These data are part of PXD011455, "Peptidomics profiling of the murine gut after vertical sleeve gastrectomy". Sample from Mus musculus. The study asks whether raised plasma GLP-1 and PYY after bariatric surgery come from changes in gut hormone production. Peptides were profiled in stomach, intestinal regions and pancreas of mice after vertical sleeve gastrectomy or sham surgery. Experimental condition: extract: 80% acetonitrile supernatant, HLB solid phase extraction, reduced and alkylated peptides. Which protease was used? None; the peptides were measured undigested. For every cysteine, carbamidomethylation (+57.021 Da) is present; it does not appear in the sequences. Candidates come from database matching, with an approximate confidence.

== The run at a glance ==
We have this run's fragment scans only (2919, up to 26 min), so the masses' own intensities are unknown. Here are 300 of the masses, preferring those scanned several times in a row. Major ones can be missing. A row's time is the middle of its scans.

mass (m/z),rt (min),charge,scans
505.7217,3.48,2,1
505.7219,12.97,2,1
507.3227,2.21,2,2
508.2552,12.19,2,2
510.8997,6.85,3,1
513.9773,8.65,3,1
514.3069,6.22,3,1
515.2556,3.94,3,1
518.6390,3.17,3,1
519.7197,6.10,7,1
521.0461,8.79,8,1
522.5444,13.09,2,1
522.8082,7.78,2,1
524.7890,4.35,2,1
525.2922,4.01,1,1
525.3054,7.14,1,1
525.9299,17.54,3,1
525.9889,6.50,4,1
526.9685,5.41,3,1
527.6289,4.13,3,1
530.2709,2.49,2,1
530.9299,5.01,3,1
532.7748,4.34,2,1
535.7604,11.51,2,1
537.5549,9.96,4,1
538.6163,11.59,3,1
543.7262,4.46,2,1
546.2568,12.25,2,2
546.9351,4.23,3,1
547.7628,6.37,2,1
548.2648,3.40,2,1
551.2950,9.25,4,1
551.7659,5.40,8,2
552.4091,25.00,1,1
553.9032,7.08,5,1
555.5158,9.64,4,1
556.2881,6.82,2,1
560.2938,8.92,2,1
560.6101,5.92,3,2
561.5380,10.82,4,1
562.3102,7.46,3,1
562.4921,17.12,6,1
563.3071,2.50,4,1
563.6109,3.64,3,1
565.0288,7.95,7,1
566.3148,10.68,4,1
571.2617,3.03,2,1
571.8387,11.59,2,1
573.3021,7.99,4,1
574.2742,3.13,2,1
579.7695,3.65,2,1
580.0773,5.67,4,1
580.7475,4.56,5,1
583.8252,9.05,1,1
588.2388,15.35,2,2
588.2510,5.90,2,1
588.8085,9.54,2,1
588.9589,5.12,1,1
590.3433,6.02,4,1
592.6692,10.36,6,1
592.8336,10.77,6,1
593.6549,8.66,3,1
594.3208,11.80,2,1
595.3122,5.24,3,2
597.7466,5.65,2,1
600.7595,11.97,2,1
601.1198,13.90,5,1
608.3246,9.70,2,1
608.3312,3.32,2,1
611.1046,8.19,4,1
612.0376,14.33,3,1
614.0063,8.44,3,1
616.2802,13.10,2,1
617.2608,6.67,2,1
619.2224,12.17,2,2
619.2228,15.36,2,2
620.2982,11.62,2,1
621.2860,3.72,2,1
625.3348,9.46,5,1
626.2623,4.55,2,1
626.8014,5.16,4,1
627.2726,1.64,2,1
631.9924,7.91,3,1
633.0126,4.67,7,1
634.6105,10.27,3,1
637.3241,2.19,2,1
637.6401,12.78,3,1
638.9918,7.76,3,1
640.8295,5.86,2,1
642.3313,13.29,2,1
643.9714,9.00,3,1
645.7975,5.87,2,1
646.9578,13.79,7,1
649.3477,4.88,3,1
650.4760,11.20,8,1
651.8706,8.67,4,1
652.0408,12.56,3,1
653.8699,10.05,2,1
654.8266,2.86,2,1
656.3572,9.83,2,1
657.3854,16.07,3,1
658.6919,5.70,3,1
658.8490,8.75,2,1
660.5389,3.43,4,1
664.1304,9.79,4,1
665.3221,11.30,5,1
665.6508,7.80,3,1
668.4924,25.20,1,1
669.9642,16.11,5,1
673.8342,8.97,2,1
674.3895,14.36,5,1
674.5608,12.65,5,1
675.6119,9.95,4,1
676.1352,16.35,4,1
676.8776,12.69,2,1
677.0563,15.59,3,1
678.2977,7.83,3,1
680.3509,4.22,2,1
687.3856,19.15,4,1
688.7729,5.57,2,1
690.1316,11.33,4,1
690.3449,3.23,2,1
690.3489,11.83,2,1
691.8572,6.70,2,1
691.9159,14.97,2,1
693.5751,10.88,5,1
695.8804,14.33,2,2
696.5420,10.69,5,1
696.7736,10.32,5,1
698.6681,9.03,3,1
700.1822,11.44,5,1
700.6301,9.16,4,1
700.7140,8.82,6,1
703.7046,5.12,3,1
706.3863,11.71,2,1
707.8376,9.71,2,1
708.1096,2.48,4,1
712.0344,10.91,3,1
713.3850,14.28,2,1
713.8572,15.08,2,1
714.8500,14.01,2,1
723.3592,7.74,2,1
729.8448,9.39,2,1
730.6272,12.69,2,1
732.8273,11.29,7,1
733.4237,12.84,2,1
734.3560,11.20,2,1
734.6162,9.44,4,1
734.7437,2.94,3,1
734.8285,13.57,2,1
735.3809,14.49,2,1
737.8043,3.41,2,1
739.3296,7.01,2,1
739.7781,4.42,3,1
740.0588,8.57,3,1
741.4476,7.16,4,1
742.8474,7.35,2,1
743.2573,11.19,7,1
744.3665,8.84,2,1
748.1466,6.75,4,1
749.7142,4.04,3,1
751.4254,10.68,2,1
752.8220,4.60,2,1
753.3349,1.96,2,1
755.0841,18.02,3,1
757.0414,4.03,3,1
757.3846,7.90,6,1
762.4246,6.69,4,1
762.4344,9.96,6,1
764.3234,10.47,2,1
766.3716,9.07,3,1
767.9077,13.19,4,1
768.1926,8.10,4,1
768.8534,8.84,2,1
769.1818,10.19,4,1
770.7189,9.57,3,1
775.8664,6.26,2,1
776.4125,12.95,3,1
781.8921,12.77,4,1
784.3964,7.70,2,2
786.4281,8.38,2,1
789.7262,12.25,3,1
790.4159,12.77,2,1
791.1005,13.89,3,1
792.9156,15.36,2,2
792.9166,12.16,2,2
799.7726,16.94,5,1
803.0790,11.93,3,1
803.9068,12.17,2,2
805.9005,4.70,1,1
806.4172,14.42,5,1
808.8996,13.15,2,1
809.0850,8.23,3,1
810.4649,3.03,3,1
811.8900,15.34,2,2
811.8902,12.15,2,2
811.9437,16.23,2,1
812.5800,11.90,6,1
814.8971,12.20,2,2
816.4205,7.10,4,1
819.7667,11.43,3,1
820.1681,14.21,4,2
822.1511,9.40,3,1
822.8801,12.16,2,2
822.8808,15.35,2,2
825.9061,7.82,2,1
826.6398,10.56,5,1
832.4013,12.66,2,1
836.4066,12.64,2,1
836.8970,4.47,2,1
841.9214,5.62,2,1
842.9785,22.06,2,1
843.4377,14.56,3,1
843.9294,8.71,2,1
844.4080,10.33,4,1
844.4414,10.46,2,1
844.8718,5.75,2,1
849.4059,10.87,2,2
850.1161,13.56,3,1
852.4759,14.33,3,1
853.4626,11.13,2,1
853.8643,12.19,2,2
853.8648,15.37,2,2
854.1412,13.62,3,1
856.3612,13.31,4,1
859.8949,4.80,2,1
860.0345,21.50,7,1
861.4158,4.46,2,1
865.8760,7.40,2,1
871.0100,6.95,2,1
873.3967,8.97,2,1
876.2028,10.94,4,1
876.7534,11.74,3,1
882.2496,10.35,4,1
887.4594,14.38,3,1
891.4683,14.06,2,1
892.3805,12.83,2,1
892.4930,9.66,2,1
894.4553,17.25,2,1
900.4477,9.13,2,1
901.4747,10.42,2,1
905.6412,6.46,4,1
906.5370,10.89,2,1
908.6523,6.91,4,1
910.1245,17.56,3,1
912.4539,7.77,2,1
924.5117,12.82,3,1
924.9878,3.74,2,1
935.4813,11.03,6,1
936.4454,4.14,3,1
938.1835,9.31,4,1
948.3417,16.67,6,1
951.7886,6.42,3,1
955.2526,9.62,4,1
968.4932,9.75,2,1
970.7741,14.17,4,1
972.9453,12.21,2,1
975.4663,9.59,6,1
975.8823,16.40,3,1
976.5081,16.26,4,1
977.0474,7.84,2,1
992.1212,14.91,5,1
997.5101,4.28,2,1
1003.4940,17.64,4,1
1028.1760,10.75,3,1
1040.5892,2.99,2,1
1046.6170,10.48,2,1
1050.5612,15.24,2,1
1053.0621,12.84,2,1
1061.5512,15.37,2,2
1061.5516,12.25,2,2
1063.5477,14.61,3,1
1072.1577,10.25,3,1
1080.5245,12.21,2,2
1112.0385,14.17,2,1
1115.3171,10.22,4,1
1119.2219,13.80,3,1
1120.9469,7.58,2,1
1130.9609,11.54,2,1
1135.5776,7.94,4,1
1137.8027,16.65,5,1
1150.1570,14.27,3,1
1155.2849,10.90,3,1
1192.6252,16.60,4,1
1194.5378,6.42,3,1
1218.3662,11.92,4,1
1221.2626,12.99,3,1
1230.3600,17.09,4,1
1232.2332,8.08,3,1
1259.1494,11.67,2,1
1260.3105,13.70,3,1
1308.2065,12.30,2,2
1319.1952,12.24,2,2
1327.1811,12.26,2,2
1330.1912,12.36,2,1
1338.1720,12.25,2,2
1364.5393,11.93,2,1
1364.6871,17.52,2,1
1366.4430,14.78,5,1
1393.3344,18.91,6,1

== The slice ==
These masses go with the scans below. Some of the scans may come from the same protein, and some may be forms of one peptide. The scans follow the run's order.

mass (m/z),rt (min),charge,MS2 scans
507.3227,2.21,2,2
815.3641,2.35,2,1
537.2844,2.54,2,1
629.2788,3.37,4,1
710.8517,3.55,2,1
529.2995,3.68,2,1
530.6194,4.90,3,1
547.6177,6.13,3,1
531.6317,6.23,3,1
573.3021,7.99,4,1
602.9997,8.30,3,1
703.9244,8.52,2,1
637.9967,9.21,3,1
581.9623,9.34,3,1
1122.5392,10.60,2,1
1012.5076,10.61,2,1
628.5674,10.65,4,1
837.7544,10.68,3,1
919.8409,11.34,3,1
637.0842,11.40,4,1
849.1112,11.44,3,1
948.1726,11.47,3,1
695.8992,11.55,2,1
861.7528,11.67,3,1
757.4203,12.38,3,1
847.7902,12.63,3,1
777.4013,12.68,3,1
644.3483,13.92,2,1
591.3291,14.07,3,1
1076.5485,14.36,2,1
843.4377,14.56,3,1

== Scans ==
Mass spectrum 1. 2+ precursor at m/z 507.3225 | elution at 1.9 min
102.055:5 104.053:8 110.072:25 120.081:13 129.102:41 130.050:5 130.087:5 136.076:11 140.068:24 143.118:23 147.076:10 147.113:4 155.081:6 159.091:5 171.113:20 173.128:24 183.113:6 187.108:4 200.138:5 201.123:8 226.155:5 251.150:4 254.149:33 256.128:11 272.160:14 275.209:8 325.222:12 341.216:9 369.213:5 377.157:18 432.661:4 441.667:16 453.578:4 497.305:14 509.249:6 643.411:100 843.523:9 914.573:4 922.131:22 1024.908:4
Proposed peptide: VATVPGTLKK
Reliability: fairly confident, 95%
Also possible: none close
Annotation: y1-H2O (129.102); y1-NH3 (130.087); a2 (143.118); y1 (147.113); b2 (171.113); b3-H2O (254.149); internal PGT (256.128); b3 (272.160); y2 (275.209); internal ATVP (369.213); internal PGTLK (497.305); y6 (643.411); y8 (843.523); y9 (914.573)

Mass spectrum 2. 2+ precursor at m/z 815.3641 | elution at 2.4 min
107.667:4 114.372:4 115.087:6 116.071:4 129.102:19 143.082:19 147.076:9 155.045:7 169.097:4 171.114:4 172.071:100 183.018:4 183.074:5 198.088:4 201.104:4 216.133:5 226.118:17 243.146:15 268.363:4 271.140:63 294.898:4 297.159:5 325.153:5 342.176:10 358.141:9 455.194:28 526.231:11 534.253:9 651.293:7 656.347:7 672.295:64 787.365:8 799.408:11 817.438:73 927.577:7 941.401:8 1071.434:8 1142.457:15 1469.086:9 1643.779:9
Proposed peptide: GNVAGDSKNDPPMEAAG
Reliability: fairly confident, 90%
Also possible: none close
Annotation: internal AA-CO (115.087); internal AA (143.082); y2 (147.076); b2-NH3 (155.045); internal VA (171.114); b2 (172.071); internal SK (216.133); a3 (243.146); b3 (271.140); b4-NH3 (325.153); b4 (342.176); internal PME (358.141); internal PPME (455.194); internal PPMEA (526.231); y7 (672.295); b10-NH3 (941.401)

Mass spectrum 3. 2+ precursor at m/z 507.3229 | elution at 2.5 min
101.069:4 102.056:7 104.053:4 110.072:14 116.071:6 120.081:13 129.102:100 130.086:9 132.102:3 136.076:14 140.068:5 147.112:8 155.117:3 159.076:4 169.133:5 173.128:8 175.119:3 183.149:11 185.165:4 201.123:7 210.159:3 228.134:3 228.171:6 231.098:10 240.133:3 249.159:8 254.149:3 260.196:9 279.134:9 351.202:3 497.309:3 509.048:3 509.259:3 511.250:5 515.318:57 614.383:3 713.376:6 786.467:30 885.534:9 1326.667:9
Proposed peptide: KVATVPGTLK
Reliability: confident, 98%
Also possible: none close
Annotation: y1-H2O (129.102); y1-NH3 (130.086); y1 (147.112); b2-H2O (210.159); b2 (228.171); y5-H2O++ (249.159); internal VPG (254.149); y2 (260.196); y5-H2O (497.309); y5 (515.318); y6 (614.383); y8 (786.467); y9 (885.534)

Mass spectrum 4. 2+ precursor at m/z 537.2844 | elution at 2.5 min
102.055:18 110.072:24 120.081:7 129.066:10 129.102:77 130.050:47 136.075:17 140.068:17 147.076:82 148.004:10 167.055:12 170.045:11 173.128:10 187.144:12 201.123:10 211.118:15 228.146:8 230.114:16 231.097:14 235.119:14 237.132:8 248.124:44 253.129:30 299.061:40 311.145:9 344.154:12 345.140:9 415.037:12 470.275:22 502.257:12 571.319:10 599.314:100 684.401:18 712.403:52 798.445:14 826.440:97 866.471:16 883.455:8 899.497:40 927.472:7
Proposed peptide: ARIEELNTQ
Reliability: fairly confident, 95%
Also possible: none close
Annotation: Imm-E (102.055); y1-H2O (129.066); y1-NH3 (130.050); y1 (147.076); b2-NH3 (211.118); b2 (228.146); y2-H2O (230.114); y2-NH3 (231.097); y2 (248.124); y3-H2O (344.154); y3-NH3 (345.140); b4 (470.275); a5 (571.319); b5 (599.314); a6 (684.401); b6 (712.403); a7 (798.445); b7 (826.440); a8 (899.497); b8 (927.472)

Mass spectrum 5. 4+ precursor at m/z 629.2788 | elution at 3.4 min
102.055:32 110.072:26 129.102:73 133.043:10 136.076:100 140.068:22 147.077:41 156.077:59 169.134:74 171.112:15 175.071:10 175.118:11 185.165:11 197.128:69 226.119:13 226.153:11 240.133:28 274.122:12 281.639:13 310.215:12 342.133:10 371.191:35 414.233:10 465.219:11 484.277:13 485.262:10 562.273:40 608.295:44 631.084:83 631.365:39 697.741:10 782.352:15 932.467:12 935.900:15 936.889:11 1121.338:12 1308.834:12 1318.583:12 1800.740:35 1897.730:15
Proposed peptide: SSPVICAGGQDRCSDAAGYPHATH
Reliability: fairly confident, 90%
Also possible: none close
Annotation: Imm-H (110.072); Imm-C(cam) (133.043); Imm-Y (136.076); a2 (147.077); y1 (156.077); b2 (175.071); y5++ (281.639); b4 (371.191); y4 (465.219); b5 (484.277); y5 (562.273); y7 (782.352); y18++ (935.900)

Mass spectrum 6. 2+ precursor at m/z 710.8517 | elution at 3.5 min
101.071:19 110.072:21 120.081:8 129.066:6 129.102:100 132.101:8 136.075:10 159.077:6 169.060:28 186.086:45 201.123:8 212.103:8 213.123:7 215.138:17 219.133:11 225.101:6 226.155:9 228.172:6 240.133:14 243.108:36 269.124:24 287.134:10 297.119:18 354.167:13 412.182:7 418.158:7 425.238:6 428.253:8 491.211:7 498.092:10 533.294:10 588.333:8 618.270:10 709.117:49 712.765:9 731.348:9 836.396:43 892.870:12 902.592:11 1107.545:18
Proposed peptide: GQGAGTLSTDKGESL
Reliability: confident, 99%
Also possible: none close
Annotation: Imm-Q (101.071); y1 (132.101); b2-NH3 (169.060); b2 (186.086); y2-H2O (201.123); y2 (219.133); b3 (243.108); internal GAGT (287.134); b4-NH3 (297.119); y5 (533.294); y7-H2O (731.348); y8 (836.396); y11 (1107.545)

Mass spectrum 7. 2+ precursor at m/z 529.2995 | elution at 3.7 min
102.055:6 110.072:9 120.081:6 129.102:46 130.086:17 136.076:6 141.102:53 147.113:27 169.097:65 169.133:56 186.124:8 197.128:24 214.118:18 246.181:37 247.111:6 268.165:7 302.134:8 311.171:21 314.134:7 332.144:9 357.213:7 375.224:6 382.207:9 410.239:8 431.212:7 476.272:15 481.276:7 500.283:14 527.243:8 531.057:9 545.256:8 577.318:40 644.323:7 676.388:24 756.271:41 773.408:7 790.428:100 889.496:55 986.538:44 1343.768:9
Proposed peptide: APVNVTTEVK
Reliability: confident, 99%
Also possible: none close
Annotation: Imm-E (102.055); y1-H2O (129.102); y1-NH3 (130.086); a2 (141.102); y1 (147.113); b2 (169.097); internal PV-CO (169.133); internal VN-CO (186.124); internal PV (197.128); internal VN (214.118); y2 (246.181); b3 (268.165); internal PVN (311.171); internal TTE-H2O (314.134); internal TTE (332.144); y3-H2O (357.213); y3 (375.224); b4 (382.207); internal PVNV (410.239); internal VTTE (431.212); y4 (476.272); b5 (481.276); y5 (577.318); y6 (676.388); y7-NH3 (773.408); y7 (790.428); y8 (889.496)

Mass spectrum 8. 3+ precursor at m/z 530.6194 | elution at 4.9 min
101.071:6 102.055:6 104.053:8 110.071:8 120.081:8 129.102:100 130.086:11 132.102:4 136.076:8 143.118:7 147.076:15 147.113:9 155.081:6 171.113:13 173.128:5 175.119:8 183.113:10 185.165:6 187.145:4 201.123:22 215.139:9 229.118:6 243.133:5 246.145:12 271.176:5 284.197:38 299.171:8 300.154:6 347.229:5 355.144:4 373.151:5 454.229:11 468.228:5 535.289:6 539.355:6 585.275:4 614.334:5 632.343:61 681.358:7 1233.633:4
Proposed peptide: EVKDLNMKPGMSLK
Reliability: fairly confident, 90%
Also possible: none close
Annotation: a1 (102.055); Imm-M (104.053); y1-H2O (129.102); y1-NH3 (130.086); y1 (147.113); a2 (201.123); b2 (229.118); y3 (347.229); internal PGMS (373.151); b4-H2O (454.229); y5 (535.289); y6-H2O (614.334); y6 (632.343); y11 (1233.633)

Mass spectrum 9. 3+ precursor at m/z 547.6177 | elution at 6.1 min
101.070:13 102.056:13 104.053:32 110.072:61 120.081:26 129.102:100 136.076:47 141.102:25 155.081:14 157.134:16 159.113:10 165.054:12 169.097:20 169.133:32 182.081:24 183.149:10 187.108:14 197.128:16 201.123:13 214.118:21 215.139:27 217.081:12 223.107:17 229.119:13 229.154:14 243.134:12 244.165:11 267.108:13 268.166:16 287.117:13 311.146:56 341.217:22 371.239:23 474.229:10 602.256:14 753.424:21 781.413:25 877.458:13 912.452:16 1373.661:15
Compared with scan 7, this peptide measures about 583.25 Da heavier. The peaks in common include that scan's b2 and b3. Moved by the same mass: scan 7's y7 to 1373.661 (y12 here).
Proposed peptide: APVNVTTEVKSVEMH
Reliability: fairly confident, 90%
Also possible: none close
Annotation: Imm-E (102.056); Imm-M (104.053); Imm-H (110.072); a2 (141.102); b2 (169.097); b3 (268.166); y2 (287.117); y5 (602.256); y12 (1373.661)

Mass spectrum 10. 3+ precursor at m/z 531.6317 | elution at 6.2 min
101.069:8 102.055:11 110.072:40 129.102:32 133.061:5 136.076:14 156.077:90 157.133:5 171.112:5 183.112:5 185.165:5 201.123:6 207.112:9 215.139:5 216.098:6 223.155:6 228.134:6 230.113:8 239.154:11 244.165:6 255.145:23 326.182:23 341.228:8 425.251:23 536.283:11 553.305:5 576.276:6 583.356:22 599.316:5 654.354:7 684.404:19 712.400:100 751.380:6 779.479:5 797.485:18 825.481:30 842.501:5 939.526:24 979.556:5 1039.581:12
Proposed peptide: LARIEELNTQVAVH
Reliability: confident, 99%
Also possible: none close
Annotation: Imm-Q (101.069); Imm-E (102.055); Imm-H (110.072); y1 (156.077); a2 (157.133); internal VA (171.112); internal NT (216.098); internal LN (228.134); internal TQ (230.113); y2 (255.145); y3 (326.182); b3 (341.228); y4 (425.251); y5-NH3 (536.283); y5 (553.305); b5 (583.356); y6 (654.354); a6 (684.404); b6 (712.400); y7-NH3 (751.380); a7 (797.485); b7 (825.481); b8 (939.526)

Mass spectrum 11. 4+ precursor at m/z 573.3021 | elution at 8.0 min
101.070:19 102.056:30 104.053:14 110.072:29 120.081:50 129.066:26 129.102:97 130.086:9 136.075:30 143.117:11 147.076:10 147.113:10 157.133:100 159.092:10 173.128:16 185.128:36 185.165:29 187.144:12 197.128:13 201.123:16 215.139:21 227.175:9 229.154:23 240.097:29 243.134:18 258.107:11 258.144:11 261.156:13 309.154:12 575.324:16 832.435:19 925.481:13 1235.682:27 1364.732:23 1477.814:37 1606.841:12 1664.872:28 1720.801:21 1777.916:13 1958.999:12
Proposed peptide: ALEQANGELEVKIRDWYQK
Reliability: fairly confident, 90%
Also possible: none close
Annotation: Imm-Q (101.070); Imm-E (102.056); y1-H2O (129.102); y1-NH3 (130.086); Imm-Y (136.075); y1 (147.113); a2 (157.133); Imm-W (159.092); b2 (185.128); y2-NH3 (258.144); y13++ (832.435); y9 (1235.682); y10 (1364.732); y11 (1477.814); y12 (1606.841); y14 (1777.916); y16-H2O (1958.999)

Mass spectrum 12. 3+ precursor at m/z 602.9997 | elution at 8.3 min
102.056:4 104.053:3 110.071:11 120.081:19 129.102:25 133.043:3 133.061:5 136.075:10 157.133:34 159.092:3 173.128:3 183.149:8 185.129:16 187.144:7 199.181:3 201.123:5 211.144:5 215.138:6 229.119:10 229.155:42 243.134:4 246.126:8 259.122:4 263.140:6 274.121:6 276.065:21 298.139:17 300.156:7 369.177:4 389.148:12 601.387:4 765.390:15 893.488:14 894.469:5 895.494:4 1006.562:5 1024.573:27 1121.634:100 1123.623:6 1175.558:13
Proposed peptide: ALDCILPPTRPTDKPL
Reliability: fairly confident, 90%
Also possible: none close
Annotation: Imm-C(cam) (133.043); a2 (157.133); b2 (185.129); internal LD-CO (201.123); y2-H2O (211.144); internal LD (229.119); y2 (229.155); internal CI-CO (246.126); internal CI (274.121); internal DC (276.065); b3 (300.156); internal LDC (389.148); b7-H2O (765.390); y9-H2O (1006.562); y9 (1024.573); y10 (1121.634)

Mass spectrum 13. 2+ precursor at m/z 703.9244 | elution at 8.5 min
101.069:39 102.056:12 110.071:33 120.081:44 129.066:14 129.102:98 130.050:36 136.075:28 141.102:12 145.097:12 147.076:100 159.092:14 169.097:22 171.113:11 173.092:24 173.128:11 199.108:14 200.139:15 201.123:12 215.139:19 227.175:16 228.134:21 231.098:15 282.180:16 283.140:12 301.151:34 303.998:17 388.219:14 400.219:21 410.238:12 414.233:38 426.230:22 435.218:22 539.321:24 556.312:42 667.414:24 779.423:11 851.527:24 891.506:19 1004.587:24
Proposed peptide: AIKPGTVAIPAIGAQ
Reliability: fairly confident, 90%
Also possible: none close
Annotation: y1-H2O (129.066); y1-NH3 (130.050); y1 (147.076); internal AIP (282.180); y4 (388.219); internal PAIGA (410.238); internal PGTVAI (539.321); y6 (556.312); b7 (667.414); b9 (851.527)

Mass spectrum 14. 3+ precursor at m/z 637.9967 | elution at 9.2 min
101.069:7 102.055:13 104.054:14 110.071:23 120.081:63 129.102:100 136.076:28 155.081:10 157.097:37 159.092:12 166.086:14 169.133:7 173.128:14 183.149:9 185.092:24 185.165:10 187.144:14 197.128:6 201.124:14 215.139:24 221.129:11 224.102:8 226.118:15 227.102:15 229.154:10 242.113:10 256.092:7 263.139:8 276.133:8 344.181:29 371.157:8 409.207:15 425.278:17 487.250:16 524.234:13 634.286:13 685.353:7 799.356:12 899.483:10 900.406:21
Proposed peptide: SPGSEVKITITFQDKDF
Reliability: confident, 99%
Also possible: none close
Annotation: Imm-E (102.055); Imm-F (120.081); a2 (157.097); y1 (166.086); b2 (185.092); b3-H2O (224.102); b3 (242.113); internal PGSE (371.157); y3 (409.207); y4 (524.234); y5-H2O (634.286); b7 (685.353); y6 (799.356); b9 (899.483); y7 (900.406)

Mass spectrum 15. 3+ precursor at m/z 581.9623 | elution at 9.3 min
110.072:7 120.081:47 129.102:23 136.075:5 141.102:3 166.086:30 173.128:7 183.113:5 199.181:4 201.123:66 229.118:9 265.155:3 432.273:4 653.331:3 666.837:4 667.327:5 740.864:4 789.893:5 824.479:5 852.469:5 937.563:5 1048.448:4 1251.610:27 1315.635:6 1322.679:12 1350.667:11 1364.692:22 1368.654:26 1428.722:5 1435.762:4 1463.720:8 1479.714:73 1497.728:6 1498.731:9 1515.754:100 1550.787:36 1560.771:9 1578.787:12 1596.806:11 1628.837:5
Proposed peptide: DLSIRCGMDRFKVF
Reliability: confident, 99%
Also possible: none close
Annotation: Imm-F (120.081); y1 (166.086); a2 (201.123); b2 (229.118); y2 (265.155); internal RFK (432.273); b13++ (789.893); b9 (1048.448); y10 (1315.635); y11 (1428.722); b12 (1479.714); y12-NH3 (1498.731); y12 (1515.754); a13 (1550.787); b13-H2O (1560.771); b13 (1578.787); y13 (1628.837)

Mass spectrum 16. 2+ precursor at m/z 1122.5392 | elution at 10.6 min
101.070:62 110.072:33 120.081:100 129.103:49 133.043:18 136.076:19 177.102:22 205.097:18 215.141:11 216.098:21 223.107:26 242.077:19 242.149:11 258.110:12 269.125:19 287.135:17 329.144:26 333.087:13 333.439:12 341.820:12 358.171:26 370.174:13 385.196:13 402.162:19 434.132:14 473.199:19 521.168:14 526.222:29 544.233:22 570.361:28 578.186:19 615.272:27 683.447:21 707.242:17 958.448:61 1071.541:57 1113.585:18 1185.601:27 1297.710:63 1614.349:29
Proposed peptide: ASQADAASGKAILITGCDSGFGF
Reliability: fairly confident, 90%
Also possible: none close
Annotation: Imm-Q (101.070); Imm-F (120.081); Imm-C(cam) (133.043); y2-H2O (205.097); internal IT (215.141); internal SQ (216.098); y2 (223.107); internal ADA (258.110); b3-H2O (269.125); b3 (287.135); internal ADAA (329.144); internal GCD (333.087); b4 (358.171); y3 (370.174); internal SQAD (402.162); internal TGCD (434.132); b5 (473.199); b6-H2O (526.222); b6 (544.233); b7 (615.272); b11 (958.448); b12 (1071.541); b14 (1297.710)

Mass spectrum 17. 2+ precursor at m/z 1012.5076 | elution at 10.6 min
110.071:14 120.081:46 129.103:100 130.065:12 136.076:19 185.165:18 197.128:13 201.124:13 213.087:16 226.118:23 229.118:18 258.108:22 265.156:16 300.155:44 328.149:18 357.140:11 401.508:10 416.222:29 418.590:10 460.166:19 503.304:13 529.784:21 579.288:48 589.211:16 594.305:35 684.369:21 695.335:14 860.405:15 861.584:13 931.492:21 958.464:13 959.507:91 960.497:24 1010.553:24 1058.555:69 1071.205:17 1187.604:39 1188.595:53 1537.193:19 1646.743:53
Proposed peptide: ASTRYPPSVVESDAADIVF
Reliability: fairly confident, 90%
Also possible: none close
Annotation: Imm-F (120.081); Imm-Y (136.076); internal VE-CO (201.124); internal VE (229.118); internal DAA (258.108); y2 (265.156); internal ADI (300.155); b4 (416.222); b10++ (529.784); b5 (579.288); b11++ (594.305); b13++ (695.335); a9 (931.492); b9 (959.507); b10 (1058.555); b11 (1187.604); b16 (1646.743)

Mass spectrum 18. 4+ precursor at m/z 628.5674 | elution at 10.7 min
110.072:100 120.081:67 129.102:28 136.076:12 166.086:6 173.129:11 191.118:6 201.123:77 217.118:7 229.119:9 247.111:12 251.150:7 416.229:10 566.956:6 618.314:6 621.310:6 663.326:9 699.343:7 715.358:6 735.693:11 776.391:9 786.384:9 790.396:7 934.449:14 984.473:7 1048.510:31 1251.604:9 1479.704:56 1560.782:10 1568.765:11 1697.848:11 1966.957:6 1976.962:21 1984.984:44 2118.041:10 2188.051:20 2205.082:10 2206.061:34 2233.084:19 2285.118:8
Against scan 15, this peptide measures about 767.38 Da heavier. The peaks in common include that scan's b2, b12 and y1.
Proposed peptide: DLSIRCGMDRFKVFANGQHLF
Reliability: fairly confident, 90%
Also possible: none close
Annotation: Imm-H (110.072); Imm-F (120.081); y1 (166.086); a2 (201.123); b2 (229.119); internal HL (251.150); y3 (416.229); b18+++ (699.343); y6 (715.358); y7 (786.384); b17++ (984.473); b18++ (1048.510); b12 (1479.704); b13-H2O (1560.782); a19 (2205.082); b19 (2233.084)

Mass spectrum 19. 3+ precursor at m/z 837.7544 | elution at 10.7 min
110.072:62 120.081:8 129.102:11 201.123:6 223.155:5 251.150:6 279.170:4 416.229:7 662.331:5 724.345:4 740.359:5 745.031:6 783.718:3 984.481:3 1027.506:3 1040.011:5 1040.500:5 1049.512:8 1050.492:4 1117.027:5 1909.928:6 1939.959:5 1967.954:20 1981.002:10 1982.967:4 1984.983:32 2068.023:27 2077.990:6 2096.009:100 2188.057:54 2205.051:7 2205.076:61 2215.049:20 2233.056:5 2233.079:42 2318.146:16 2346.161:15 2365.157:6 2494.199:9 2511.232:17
Same neutral mass as scan 18, in a different charge state and at about the same time. Recurring here: that scan's b17++, b19 and y3.
Proposed peptide: DLSIRCGMDRFKVFANGQHLF
Reliability: fairly confident, 90%
Also possible: none close
Annotation: Imm-H (110.072); Imm-F (120.081); a2 (201.123); internal HL-CO (223.155); internal HL (251.150); y2 (279.170); y3 (416.229); b12++ (740.359); b17++ (984.481); b19++ (1117.027); a17 (1939.959); b17 (1967.954); a18 (2068.023); b18-H2O (2077.990); b18 (2096.009); a19 (2205.076); b19-H2O (2215.049); b19 (2233.079); a20 (2318.146); b20 (2346.161); parent (2511.232)

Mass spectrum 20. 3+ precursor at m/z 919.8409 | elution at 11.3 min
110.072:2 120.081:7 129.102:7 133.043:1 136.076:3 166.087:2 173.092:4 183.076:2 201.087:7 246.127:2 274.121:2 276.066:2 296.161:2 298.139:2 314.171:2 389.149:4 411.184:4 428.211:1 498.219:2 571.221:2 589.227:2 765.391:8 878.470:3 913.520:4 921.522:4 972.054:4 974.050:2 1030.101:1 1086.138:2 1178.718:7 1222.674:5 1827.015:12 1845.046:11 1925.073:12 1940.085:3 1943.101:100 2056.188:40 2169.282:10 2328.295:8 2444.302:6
Proposed peptide: EALDCILPPTRPTDKPLRLPLQDV
Reliability: fairly confident, 90%
Also possible: none close
Annotation: Imm-C(cam) (133.043); a2 (173.092); b2-H2O (183.076); b2 (201.087); internal CI-CO (246.127); internal CI (274.121); internal DC (276.066); b3-H2O (296.161); b3 (314.171); internal LDC (389.149); b4-H2O (411.184); b5-H2O (571.221); b5 (589.227); y17++ (972.054); y10 (1178.718); y21++ (1222.674); y17-H2O (1925.073); y17 (1943.101); y18 (2056.188); y19 (2169.282)

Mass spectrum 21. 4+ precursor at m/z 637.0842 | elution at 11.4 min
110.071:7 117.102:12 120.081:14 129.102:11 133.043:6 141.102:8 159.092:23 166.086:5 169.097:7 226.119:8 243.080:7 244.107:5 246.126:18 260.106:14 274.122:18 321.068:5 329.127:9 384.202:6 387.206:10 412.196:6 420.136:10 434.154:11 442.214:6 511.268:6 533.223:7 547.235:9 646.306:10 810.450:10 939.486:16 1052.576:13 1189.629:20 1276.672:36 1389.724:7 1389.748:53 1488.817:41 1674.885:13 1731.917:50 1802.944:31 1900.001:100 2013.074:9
Proposed peptide: VCCLLPAGWVLSHLESYKKRE
Reliability: confident, 99%
Also possible: none close
Annotation: Imm-H (110.071); Imm-C(cam) (133.043); internal PA-CO (141.102); Imm-W (159.092); internal PA (169.097); internal PAG (226.119); internal GW (244.107); internal CL-CO (246.126); b2 (260.106); internal CL (274.122); internal CC (321.068); internal CLL (387.206); internal PAGW (412.196); b3 (420.136); internal CCL (434.154); internal PAGWV (511.268); b4 (533.223); internal CCLL (547.235); b5 (646.306); y6 (810.450); y7 (939.486); y8 (1052.576); y9 (1189.629); y10 (1276.672); y11 (1389.748); y12 (1488.817); y13 (1674.885); y14 (1731.917); y15 (1802.944); y16 (1900.001); y17 (2013.074)

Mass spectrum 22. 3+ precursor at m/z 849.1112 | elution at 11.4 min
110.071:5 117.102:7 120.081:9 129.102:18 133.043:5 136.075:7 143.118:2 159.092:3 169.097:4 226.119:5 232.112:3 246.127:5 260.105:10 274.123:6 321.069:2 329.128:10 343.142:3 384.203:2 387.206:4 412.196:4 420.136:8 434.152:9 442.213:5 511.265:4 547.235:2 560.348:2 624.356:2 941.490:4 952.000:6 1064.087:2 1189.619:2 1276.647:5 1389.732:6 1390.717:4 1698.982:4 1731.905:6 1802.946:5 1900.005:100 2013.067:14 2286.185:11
The same neutral mass as scan 21, at another charge and at about the same time. The peaks in common include scan 21's b3, y9, y10, y11, y14, y15, y16 and y17.
Proposed peptide: VCCLLPAGWVLSHLESYKKRE
Reliability: confident, 99%
Also possible: none close
Annotation: Imm-H (110.071); Imm-C(cam) (133.043); Imm-Y (136.075); Imm-W (159.092); internal PA (169.097); internal PAG (226.119); a2 (232.112); b2 (260.105); internal CC (321.069); internal CLL (387.206); internal PAGW (412.196); b3 (420.136); internal CCL (434.152); internal PAGWV (511.265); internal CCLL (547.235); y4 (560.348); y16-H2O++ (941.490); y9 (1189.619); y10 (1276.647); y11 (1389.732); y14 (1731.905); y15 (1802.946); y16 (1900.005); y17 (2013.067); y19 (2286.185)

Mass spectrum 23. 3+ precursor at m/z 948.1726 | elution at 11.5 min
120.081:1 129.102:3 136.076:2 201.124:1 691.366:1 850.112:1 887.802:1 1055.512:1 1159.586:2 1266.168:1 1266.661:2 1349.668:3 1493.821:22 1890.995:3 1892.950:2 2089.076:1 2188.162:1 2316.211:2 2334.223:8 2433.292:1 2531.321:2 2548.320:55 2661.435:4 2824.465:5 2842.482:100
Proposed peptide: (ac)-SILRIHAREIFDSRGNPTVEVDLY
Reliability: tentative, 60%
Also possible: none close
Annotation: Imm-F (120.081); Imm-Y (136.076); internal TV (201.124); y12 (1349.668); b12 (1493.821); b16-NH3 (1890.995); b18-NH3 (2089.076); b19-NH3 (2188.162); b20-H2O (2316.211); b20 (2334.223); b21 (2433.292); b22 (2548.320); parent (2842.482)

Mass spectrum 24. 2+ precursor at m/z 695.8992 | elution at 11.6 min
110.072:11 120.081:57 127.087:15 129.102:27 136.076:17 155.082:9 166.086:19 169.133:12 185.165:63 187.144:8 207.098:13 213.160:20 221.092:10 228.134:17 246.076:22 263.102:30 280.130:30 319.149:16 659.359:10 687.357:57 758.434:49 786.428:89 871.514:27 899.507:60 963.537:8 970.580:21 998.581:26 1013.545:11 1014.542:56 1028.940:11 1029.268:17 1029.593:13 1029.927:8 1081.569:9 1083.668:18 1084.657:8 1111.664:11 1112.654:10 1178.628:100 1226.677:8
Proposed peptide: VLPTARNFVINF
Reliability: confident, 99%
Also possible: none close
Annotation: Imm-F (120.081); y1 (166.086); a2 (185.165); b2 (213.160); internal IN (228.134); y2-NH3 (263.102); y2 (280.130); internal PTARNF (687.357); a8 (871.514); b8 (899.507); a9 (970.580); b9 (998.581); y9 (1081.569); a10 (1083.668); b10 (1111.664); y10 (1178.628)

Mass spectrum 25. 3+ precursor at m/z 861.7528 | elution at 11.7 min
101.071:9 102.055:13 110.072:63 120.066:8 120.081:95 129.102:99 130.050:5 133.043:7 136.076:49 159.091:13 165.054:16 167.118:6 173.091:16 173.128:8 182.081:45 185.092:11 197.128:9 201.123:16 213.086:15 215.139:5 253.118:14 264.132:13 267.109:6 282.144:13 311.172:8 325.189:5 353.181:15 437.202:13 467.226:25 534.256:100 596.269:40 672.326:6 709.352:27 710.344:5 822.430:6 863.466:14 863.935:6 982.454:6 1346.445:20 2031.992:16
Proposed peptide: (ac)-STVHEILCKLSLEGDHSTPPSAY
Reliability: fairly confident, 90%
Also possible: none close
Annotation: a1 (102.055); Imm-H (110.072); b1 (130.050); Imm-C(cam) (133.043); Imm-Y (136.076); internal TV-CO (173.128); y1 (182.081); internal PS (185.092); internal TV (201.123); b2-H2O (213.086); y2 (253.118); internal PPS-H2O (264.132); internal HE (267.109); internal PPS (282.144); internal PPSA (353.181); y4 (437.202); b4 (467.226); y5 (534.256); b5 (596.269); b6 (709.352); b7 (822.430); b8 (982.454); b18-H2O (2031.992)

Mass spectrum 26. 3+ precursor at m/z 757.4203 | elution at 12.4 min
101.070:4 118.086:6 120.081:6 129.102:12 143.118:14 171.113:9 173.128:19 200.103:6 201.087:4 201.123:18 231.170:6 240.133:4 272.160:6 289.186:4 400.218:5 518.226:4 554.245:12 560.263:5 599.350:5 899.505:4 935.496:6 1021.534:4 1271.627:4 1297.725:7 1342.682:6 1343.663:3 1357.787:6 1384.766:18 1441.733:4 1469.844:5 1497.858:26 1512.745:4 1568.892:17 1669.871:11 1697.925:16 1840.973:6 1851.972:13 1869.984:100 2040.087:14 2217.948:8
Proposed peptide: SIAQKAGTIVRCVIAEGDLGIV
Reliability: fairly confident, 90%
Also possible: none close
Annotation: Imm-Q (101.070); y1 (118.086); internal LG-CO (143.118); internal LG (171.113); a2 (173.128); internal AQ (200.103); internal AE (201.087); b2 (201.123); y2 (231.170); b3 (272.160); b4 (400.218); b6 (599.350); b18++ (935.496); b13 (1384.766); b14 (1497.858); b15 (1568.892); b16 (1697.925); b18-H2O (1851.972); b18 (1869.984); b20 (2040.087)

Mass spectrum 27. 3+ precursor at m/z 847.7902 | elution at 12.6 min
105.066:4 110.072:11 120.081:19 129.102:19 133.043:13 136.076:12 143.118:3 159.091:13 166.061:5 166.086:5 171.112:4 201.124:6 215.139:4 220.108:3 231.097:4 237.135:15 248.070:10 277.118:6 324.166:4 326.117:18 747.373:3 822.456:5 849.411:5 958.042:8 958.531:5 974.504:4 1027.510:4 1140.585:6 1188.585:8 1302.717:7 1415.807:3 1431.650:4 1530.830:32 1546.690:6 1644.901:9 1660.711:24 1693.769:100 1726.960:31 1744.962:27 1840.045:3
Proposed peptide: VHSKPAREQLGVLDITIGLTSCF
Reliability: fairly confident, 90%
Also possible: none close
Annotation: Imm-H (110.072); Imm-F (120.081); Imm-C(cam) (133.043); internal LG-CO (143.118); y1 (166.086); internal LG (171.112); internal IT (215.139); b2 (237.135); internal SC (248.070); b3 (324.166); y2 (326.117); b15++ (822.456); b18++ (958.042); b12 (1302.717); b13 (1415.807); b14 (1530.830); b16-H2O (1726.960); b16 (1744.962); b17-H2O (1840.045)

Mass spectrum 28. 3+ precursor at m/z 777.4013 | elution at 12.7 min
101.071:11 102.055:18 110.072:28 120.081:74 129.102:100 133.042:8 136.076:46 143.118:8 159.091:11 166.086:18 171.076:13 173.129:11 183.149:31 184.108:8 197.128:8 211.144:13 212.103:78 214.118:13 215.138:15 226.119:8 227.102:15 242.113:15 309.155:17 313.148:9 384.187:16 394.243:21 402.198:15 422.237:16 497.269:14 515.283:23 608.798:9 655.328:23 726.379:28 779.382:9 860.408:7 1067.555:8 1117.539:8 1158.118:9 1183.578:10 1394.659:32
Proposed peptide: STAAALPNPIPNPEICYNKLF
Reliability: fairly confident, 90%
Also possible: none close
Annotation: Imm-E (102.055); Imm-F (120.081); Imm-C(cam) (133.042); Imm-Y (136.076); y1 (166.086); b2-H2O (171.076); internal AAA (214.118); b3-H2O (242.113); internal PNP (309.155); b4-H2O (313.148); b5-H2O (384.187); b5 (402.198); internal LPNP (422.237); b6-H2O (497.269); b6 (515.283); b8 (726.379); y9 (1183.578); y11 (1394.659)

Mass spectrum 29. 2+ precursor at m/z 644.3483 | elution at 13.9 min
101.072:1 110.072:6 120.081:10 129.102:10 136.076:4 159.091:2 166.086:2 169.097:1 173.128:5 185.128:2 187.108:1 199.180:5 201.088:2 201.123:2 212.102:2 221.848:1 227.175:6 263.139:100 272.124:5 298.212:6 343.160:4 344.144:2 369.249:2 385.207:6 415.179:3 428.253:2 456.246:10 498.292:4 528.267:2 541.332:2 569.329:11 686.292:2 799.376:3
Proposed peptide: LLAAEAIDDIPF
Reliability: confident, 99%
Also possible: none close
Annotation: Imm-F (120.081); y1 (166.086); internal LA (185.128); a2 (199.180); internal AE (201.088); b2 (227.175); y2 (263.139); internal AAE (272.124); b3 (298.212); internal AAEA (343.160); internal IDD (344.144); b4 (369.249); internal LAAE (385.207); internal AIDD (415.179); b5 (498.292); a6 (541.332); b6 (569.329)

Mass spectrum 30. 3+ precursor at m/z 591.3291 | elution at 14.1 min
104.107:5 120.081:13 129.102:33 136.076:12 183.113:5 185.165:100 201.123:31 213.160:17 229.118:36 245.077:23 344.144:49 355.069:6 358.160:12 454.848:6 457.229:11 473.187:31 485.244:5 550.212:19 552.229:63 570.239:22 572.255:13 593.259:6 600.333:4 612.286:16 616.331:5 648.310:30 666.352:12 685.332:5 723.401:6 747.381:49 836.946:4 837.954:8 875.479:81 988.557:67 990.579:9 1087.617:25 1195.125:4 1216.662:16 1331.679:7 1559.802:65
Proposed peptide: VLDLDEVIKVYRYF
Reliability: confident, 99%
Also possible: none close
Annotation: Imm-F (120.081); Imm-Y (136.076); a2 (185.165); internal LD-CO (201.123); b2 (213.160); internal LD (229.118); internal DE (245.077); internal DLD (344.144); internal LDE (358.160); internal LDLD (457.229); internal DLDE (473.187); y3 (485.244); y9-NH3++ (600.333); y4 (648.310); y10++ (666.352); b6 (685.332); y5 (747.381); y13++ (836.946); y6 (875.479); y7 (988.557); y8 (1087.617); y9 (1216.662); y10 (1331.679); y12 (1559.802)

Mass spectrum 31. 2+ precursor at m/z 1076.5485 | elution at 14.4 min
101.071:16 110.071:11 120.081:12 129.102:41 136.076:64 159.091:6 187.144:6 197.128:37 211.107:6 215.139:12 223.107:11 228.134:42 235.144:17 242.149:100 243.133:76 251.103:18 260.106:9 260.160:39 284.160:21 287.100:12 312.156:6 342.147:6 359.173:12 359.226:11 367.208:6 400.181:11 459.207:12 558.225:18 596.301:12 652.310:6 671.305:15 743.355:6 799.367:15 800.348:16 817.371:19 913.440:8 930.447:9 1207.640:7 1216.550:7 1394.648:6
Proposed peptide: QMVDTLEINGDITLSYVQI
Reliability: fairly confident, 90%
Also possible: none close
Annotation: a1 (101.071); Imm-Y (136.076); internal TL-CO (187.144); internal TL-H2O (197.128); internal TL (215.139); internal SY-CO (223.107); internal IN (228.134); y2-H2O (242.149); y2-NH3 (243.133); internal SY (251.103); b2 (260.106); y2 (260.160); b3-NH3 (342.147); b3 (359.173); y3 (359.226); internal INGD (400.181); internal DTLE (459.207); b5-NH3 (558.225); b6-NH3 (671.305); b7-H2O (799.367); b7-NH3 (800.348); b7 (817.371); b8-NH3 (913.440); b8 (930.447); b11 (1216.550)

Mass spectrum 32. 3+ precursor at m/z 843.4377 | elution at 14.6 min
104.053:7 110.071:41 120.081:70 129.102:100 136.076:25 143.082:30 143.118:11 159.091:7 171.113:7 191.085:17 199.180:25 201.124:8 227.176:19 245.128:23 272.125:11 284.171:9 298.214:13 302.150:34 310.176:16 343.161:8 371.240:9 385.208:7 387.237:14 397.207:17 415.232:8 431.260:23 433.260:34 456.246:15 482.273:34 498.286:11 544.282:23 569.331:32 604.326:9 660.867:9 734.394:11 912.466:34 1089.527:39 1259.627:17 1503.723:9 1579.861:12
Relative to scan 29, this peptide measures about 1240.61 Da heavier. Shared peaks include scan 29's b2, b3, b5 and b6. Shifted by that mass: scan 29's y2 to 1503.723 (y14 here).
Proposed peptide: LLAAEAIDDIPFGITSNSGVFSKY
Reliability: fairly confident, 90%
Also possible: none close
Annotation: Imm-F (120.081); Imm-Y (136.076); internal AA (143.082); internal GI-CO (143.118); internal GI (171.113); a2 (199.180); b2 (227.176); internal PF (245.128); internal AAE (272.125); b3 (298.214); internal PFG (302.150); y2 (310.176); internal AAEA (343.161); internal LAAE (385.208); y3 (397.207); internal IPFG (415.232); b5 (498.286); y4 (544.282); b6 (569.331); b9 (912.466); y10 (1089.527); y12 (1259.627); y14 (1503.723)

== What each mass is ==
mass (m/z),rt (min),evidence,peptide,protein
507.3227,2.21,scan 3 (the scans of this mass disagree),KVATVPGTLK,Rpl7
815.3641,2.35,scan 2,GNVAGDSKNDPPMEAAG,Eef1a1
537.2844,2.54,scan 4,ARIEELNTQ,Krt19 (or a close relative)
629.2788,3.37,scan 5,SSPVICAGGQDRCSDAAGYPHATH,Pcbp1
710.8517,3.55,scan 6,GQGAGTLSTDKGESL,Csrp1
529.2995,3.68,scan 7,APVNVTTEVK,Eef1a1
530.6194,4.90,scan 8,EVKDLNMKPGMSLK,Lgals2
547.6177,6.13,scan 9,APVNVTTEVKSVEMH,Eef1a1
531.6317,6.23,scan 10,LARIEELNTQVAVH,Krt19 (or a close relative)
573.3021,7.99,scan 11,ALEQANGELEVKIRDWYQK,Krt19 (or a close relative)
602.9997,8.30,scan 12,ALDCILPPTRPTDKPL,Eef1a1
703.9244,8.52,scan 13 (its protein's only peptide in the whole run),AIKPGTVAIPAIGAQ,Rbm47 (rests on one peptide)
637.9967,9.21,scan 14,SPGSEVKITITFQDKDF,Lgals2
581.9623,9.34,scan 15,DLSIRCGMDRFKVF,Lgals4 (or a close relative)
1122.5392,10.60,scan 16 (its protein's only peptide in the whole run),ASQADAASGKAILITGCDSGFGF,Bdh1 (rests on one peptide)
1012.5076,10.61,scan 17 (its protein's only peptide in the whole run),ASTRYPPSVVESDAADIVF,Col6a3 (rests on one peptide)
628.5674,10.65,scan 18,DLSIRCGMDRFKVFANGQHLF,Lgals4
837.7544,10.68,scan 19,DLSIRCGMDRFKVFANGQHLF,Lgals4
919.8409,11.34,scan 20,EALDCILPPTRPTDKPLRLPLQDV,Eef1a1
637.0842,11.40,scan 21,VCCLLPAGWVLSHLESYKKRE,Cox8a
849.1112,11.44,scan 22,VCCLLPAGWVLSHLESYKKRE,Cox8a
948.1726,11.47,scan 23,(ac)-SILRIHAREIFDSRGNPTVEVDLY (uncertain),"Eno1, if the peptide is right"
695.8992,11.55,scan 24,VLPTARNFVINF,Lgals4
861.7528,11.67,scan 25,(ac)-STVHEILCKLSLEGDHSTPPSAY,Anxa2
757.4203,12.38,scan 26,SIAQKAGTIVRCVIAEGDLGIV,Bpnt1
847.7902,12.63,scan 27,VHSKPAREQLGVLDITIGLTSCF,Cox8a
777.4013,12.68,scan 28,STAAALPNPIPNPEICYNKLF,Aldh1b1
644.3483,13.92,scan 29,LLAAEAIDDIPF,P4hb
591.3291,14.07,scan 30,VLDLDEVIKVYRYF,Aldh1b1
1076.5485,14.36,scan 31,QMVDTLEINGDITLSYVQI,Lgals4
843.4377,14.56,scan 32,LLAAEAIDDIPFGITSNSGVFSKY,P4hb

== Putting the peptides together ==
- Scans 1 and 3: 2 peptides of Large ribosomal subunit protein uL30 (Rpl7, P14148). These scans cover residues 10-20 of its 270 residues.
- Scans 2, 7, 9, 12 and 20: 5 peptides of Elongation factor 1-alpha 1 (Eef1a1, P10126). These scans cover residues 230-253, 281-295 and 323-339 of its 462 residues.
- Scans 4, 10 and 11: 3 peptides of Keratin, type I cytoskeletal 19 (Krt19, P19001). These scans cover residues 103-121 and 275-288 of its 403 residues.
- Scans 8 and 14: 2 peptides of Galectin-2 (Lgals2, Q9CQW5). These scans cover residues 6-19 and 77-93 of its 130 residues.
- Scans 15, 18, 19, 24 and 31: 4 peptides of Galectin-4 (Lgals4, Q8K419). These scans cover residues 218-229, 278-298 and 308-326 of its 326 residues. 1 of the peptides could also come from a close relative.
- Scans 21, 22 and 27: 2 peptides of Cytochrome c oxidase subunit 8A, mitochondrial (Cox8a, Q64445). These scans cover residues 26-69 of its 69 residues.
- Scans 28 and 30: 2 peptides of Aldehyde dehydrogenase X, mitochondrial (Aldh1b1, Q9CZS1). These scans cover residues 22-42 and 138-151 of its 519 residues.
- Scans 29 and 32: 2 peptides of Protein disulfide-isomerase (P4hb, P09103). These scans cover residues 175-198 of its 509 residues.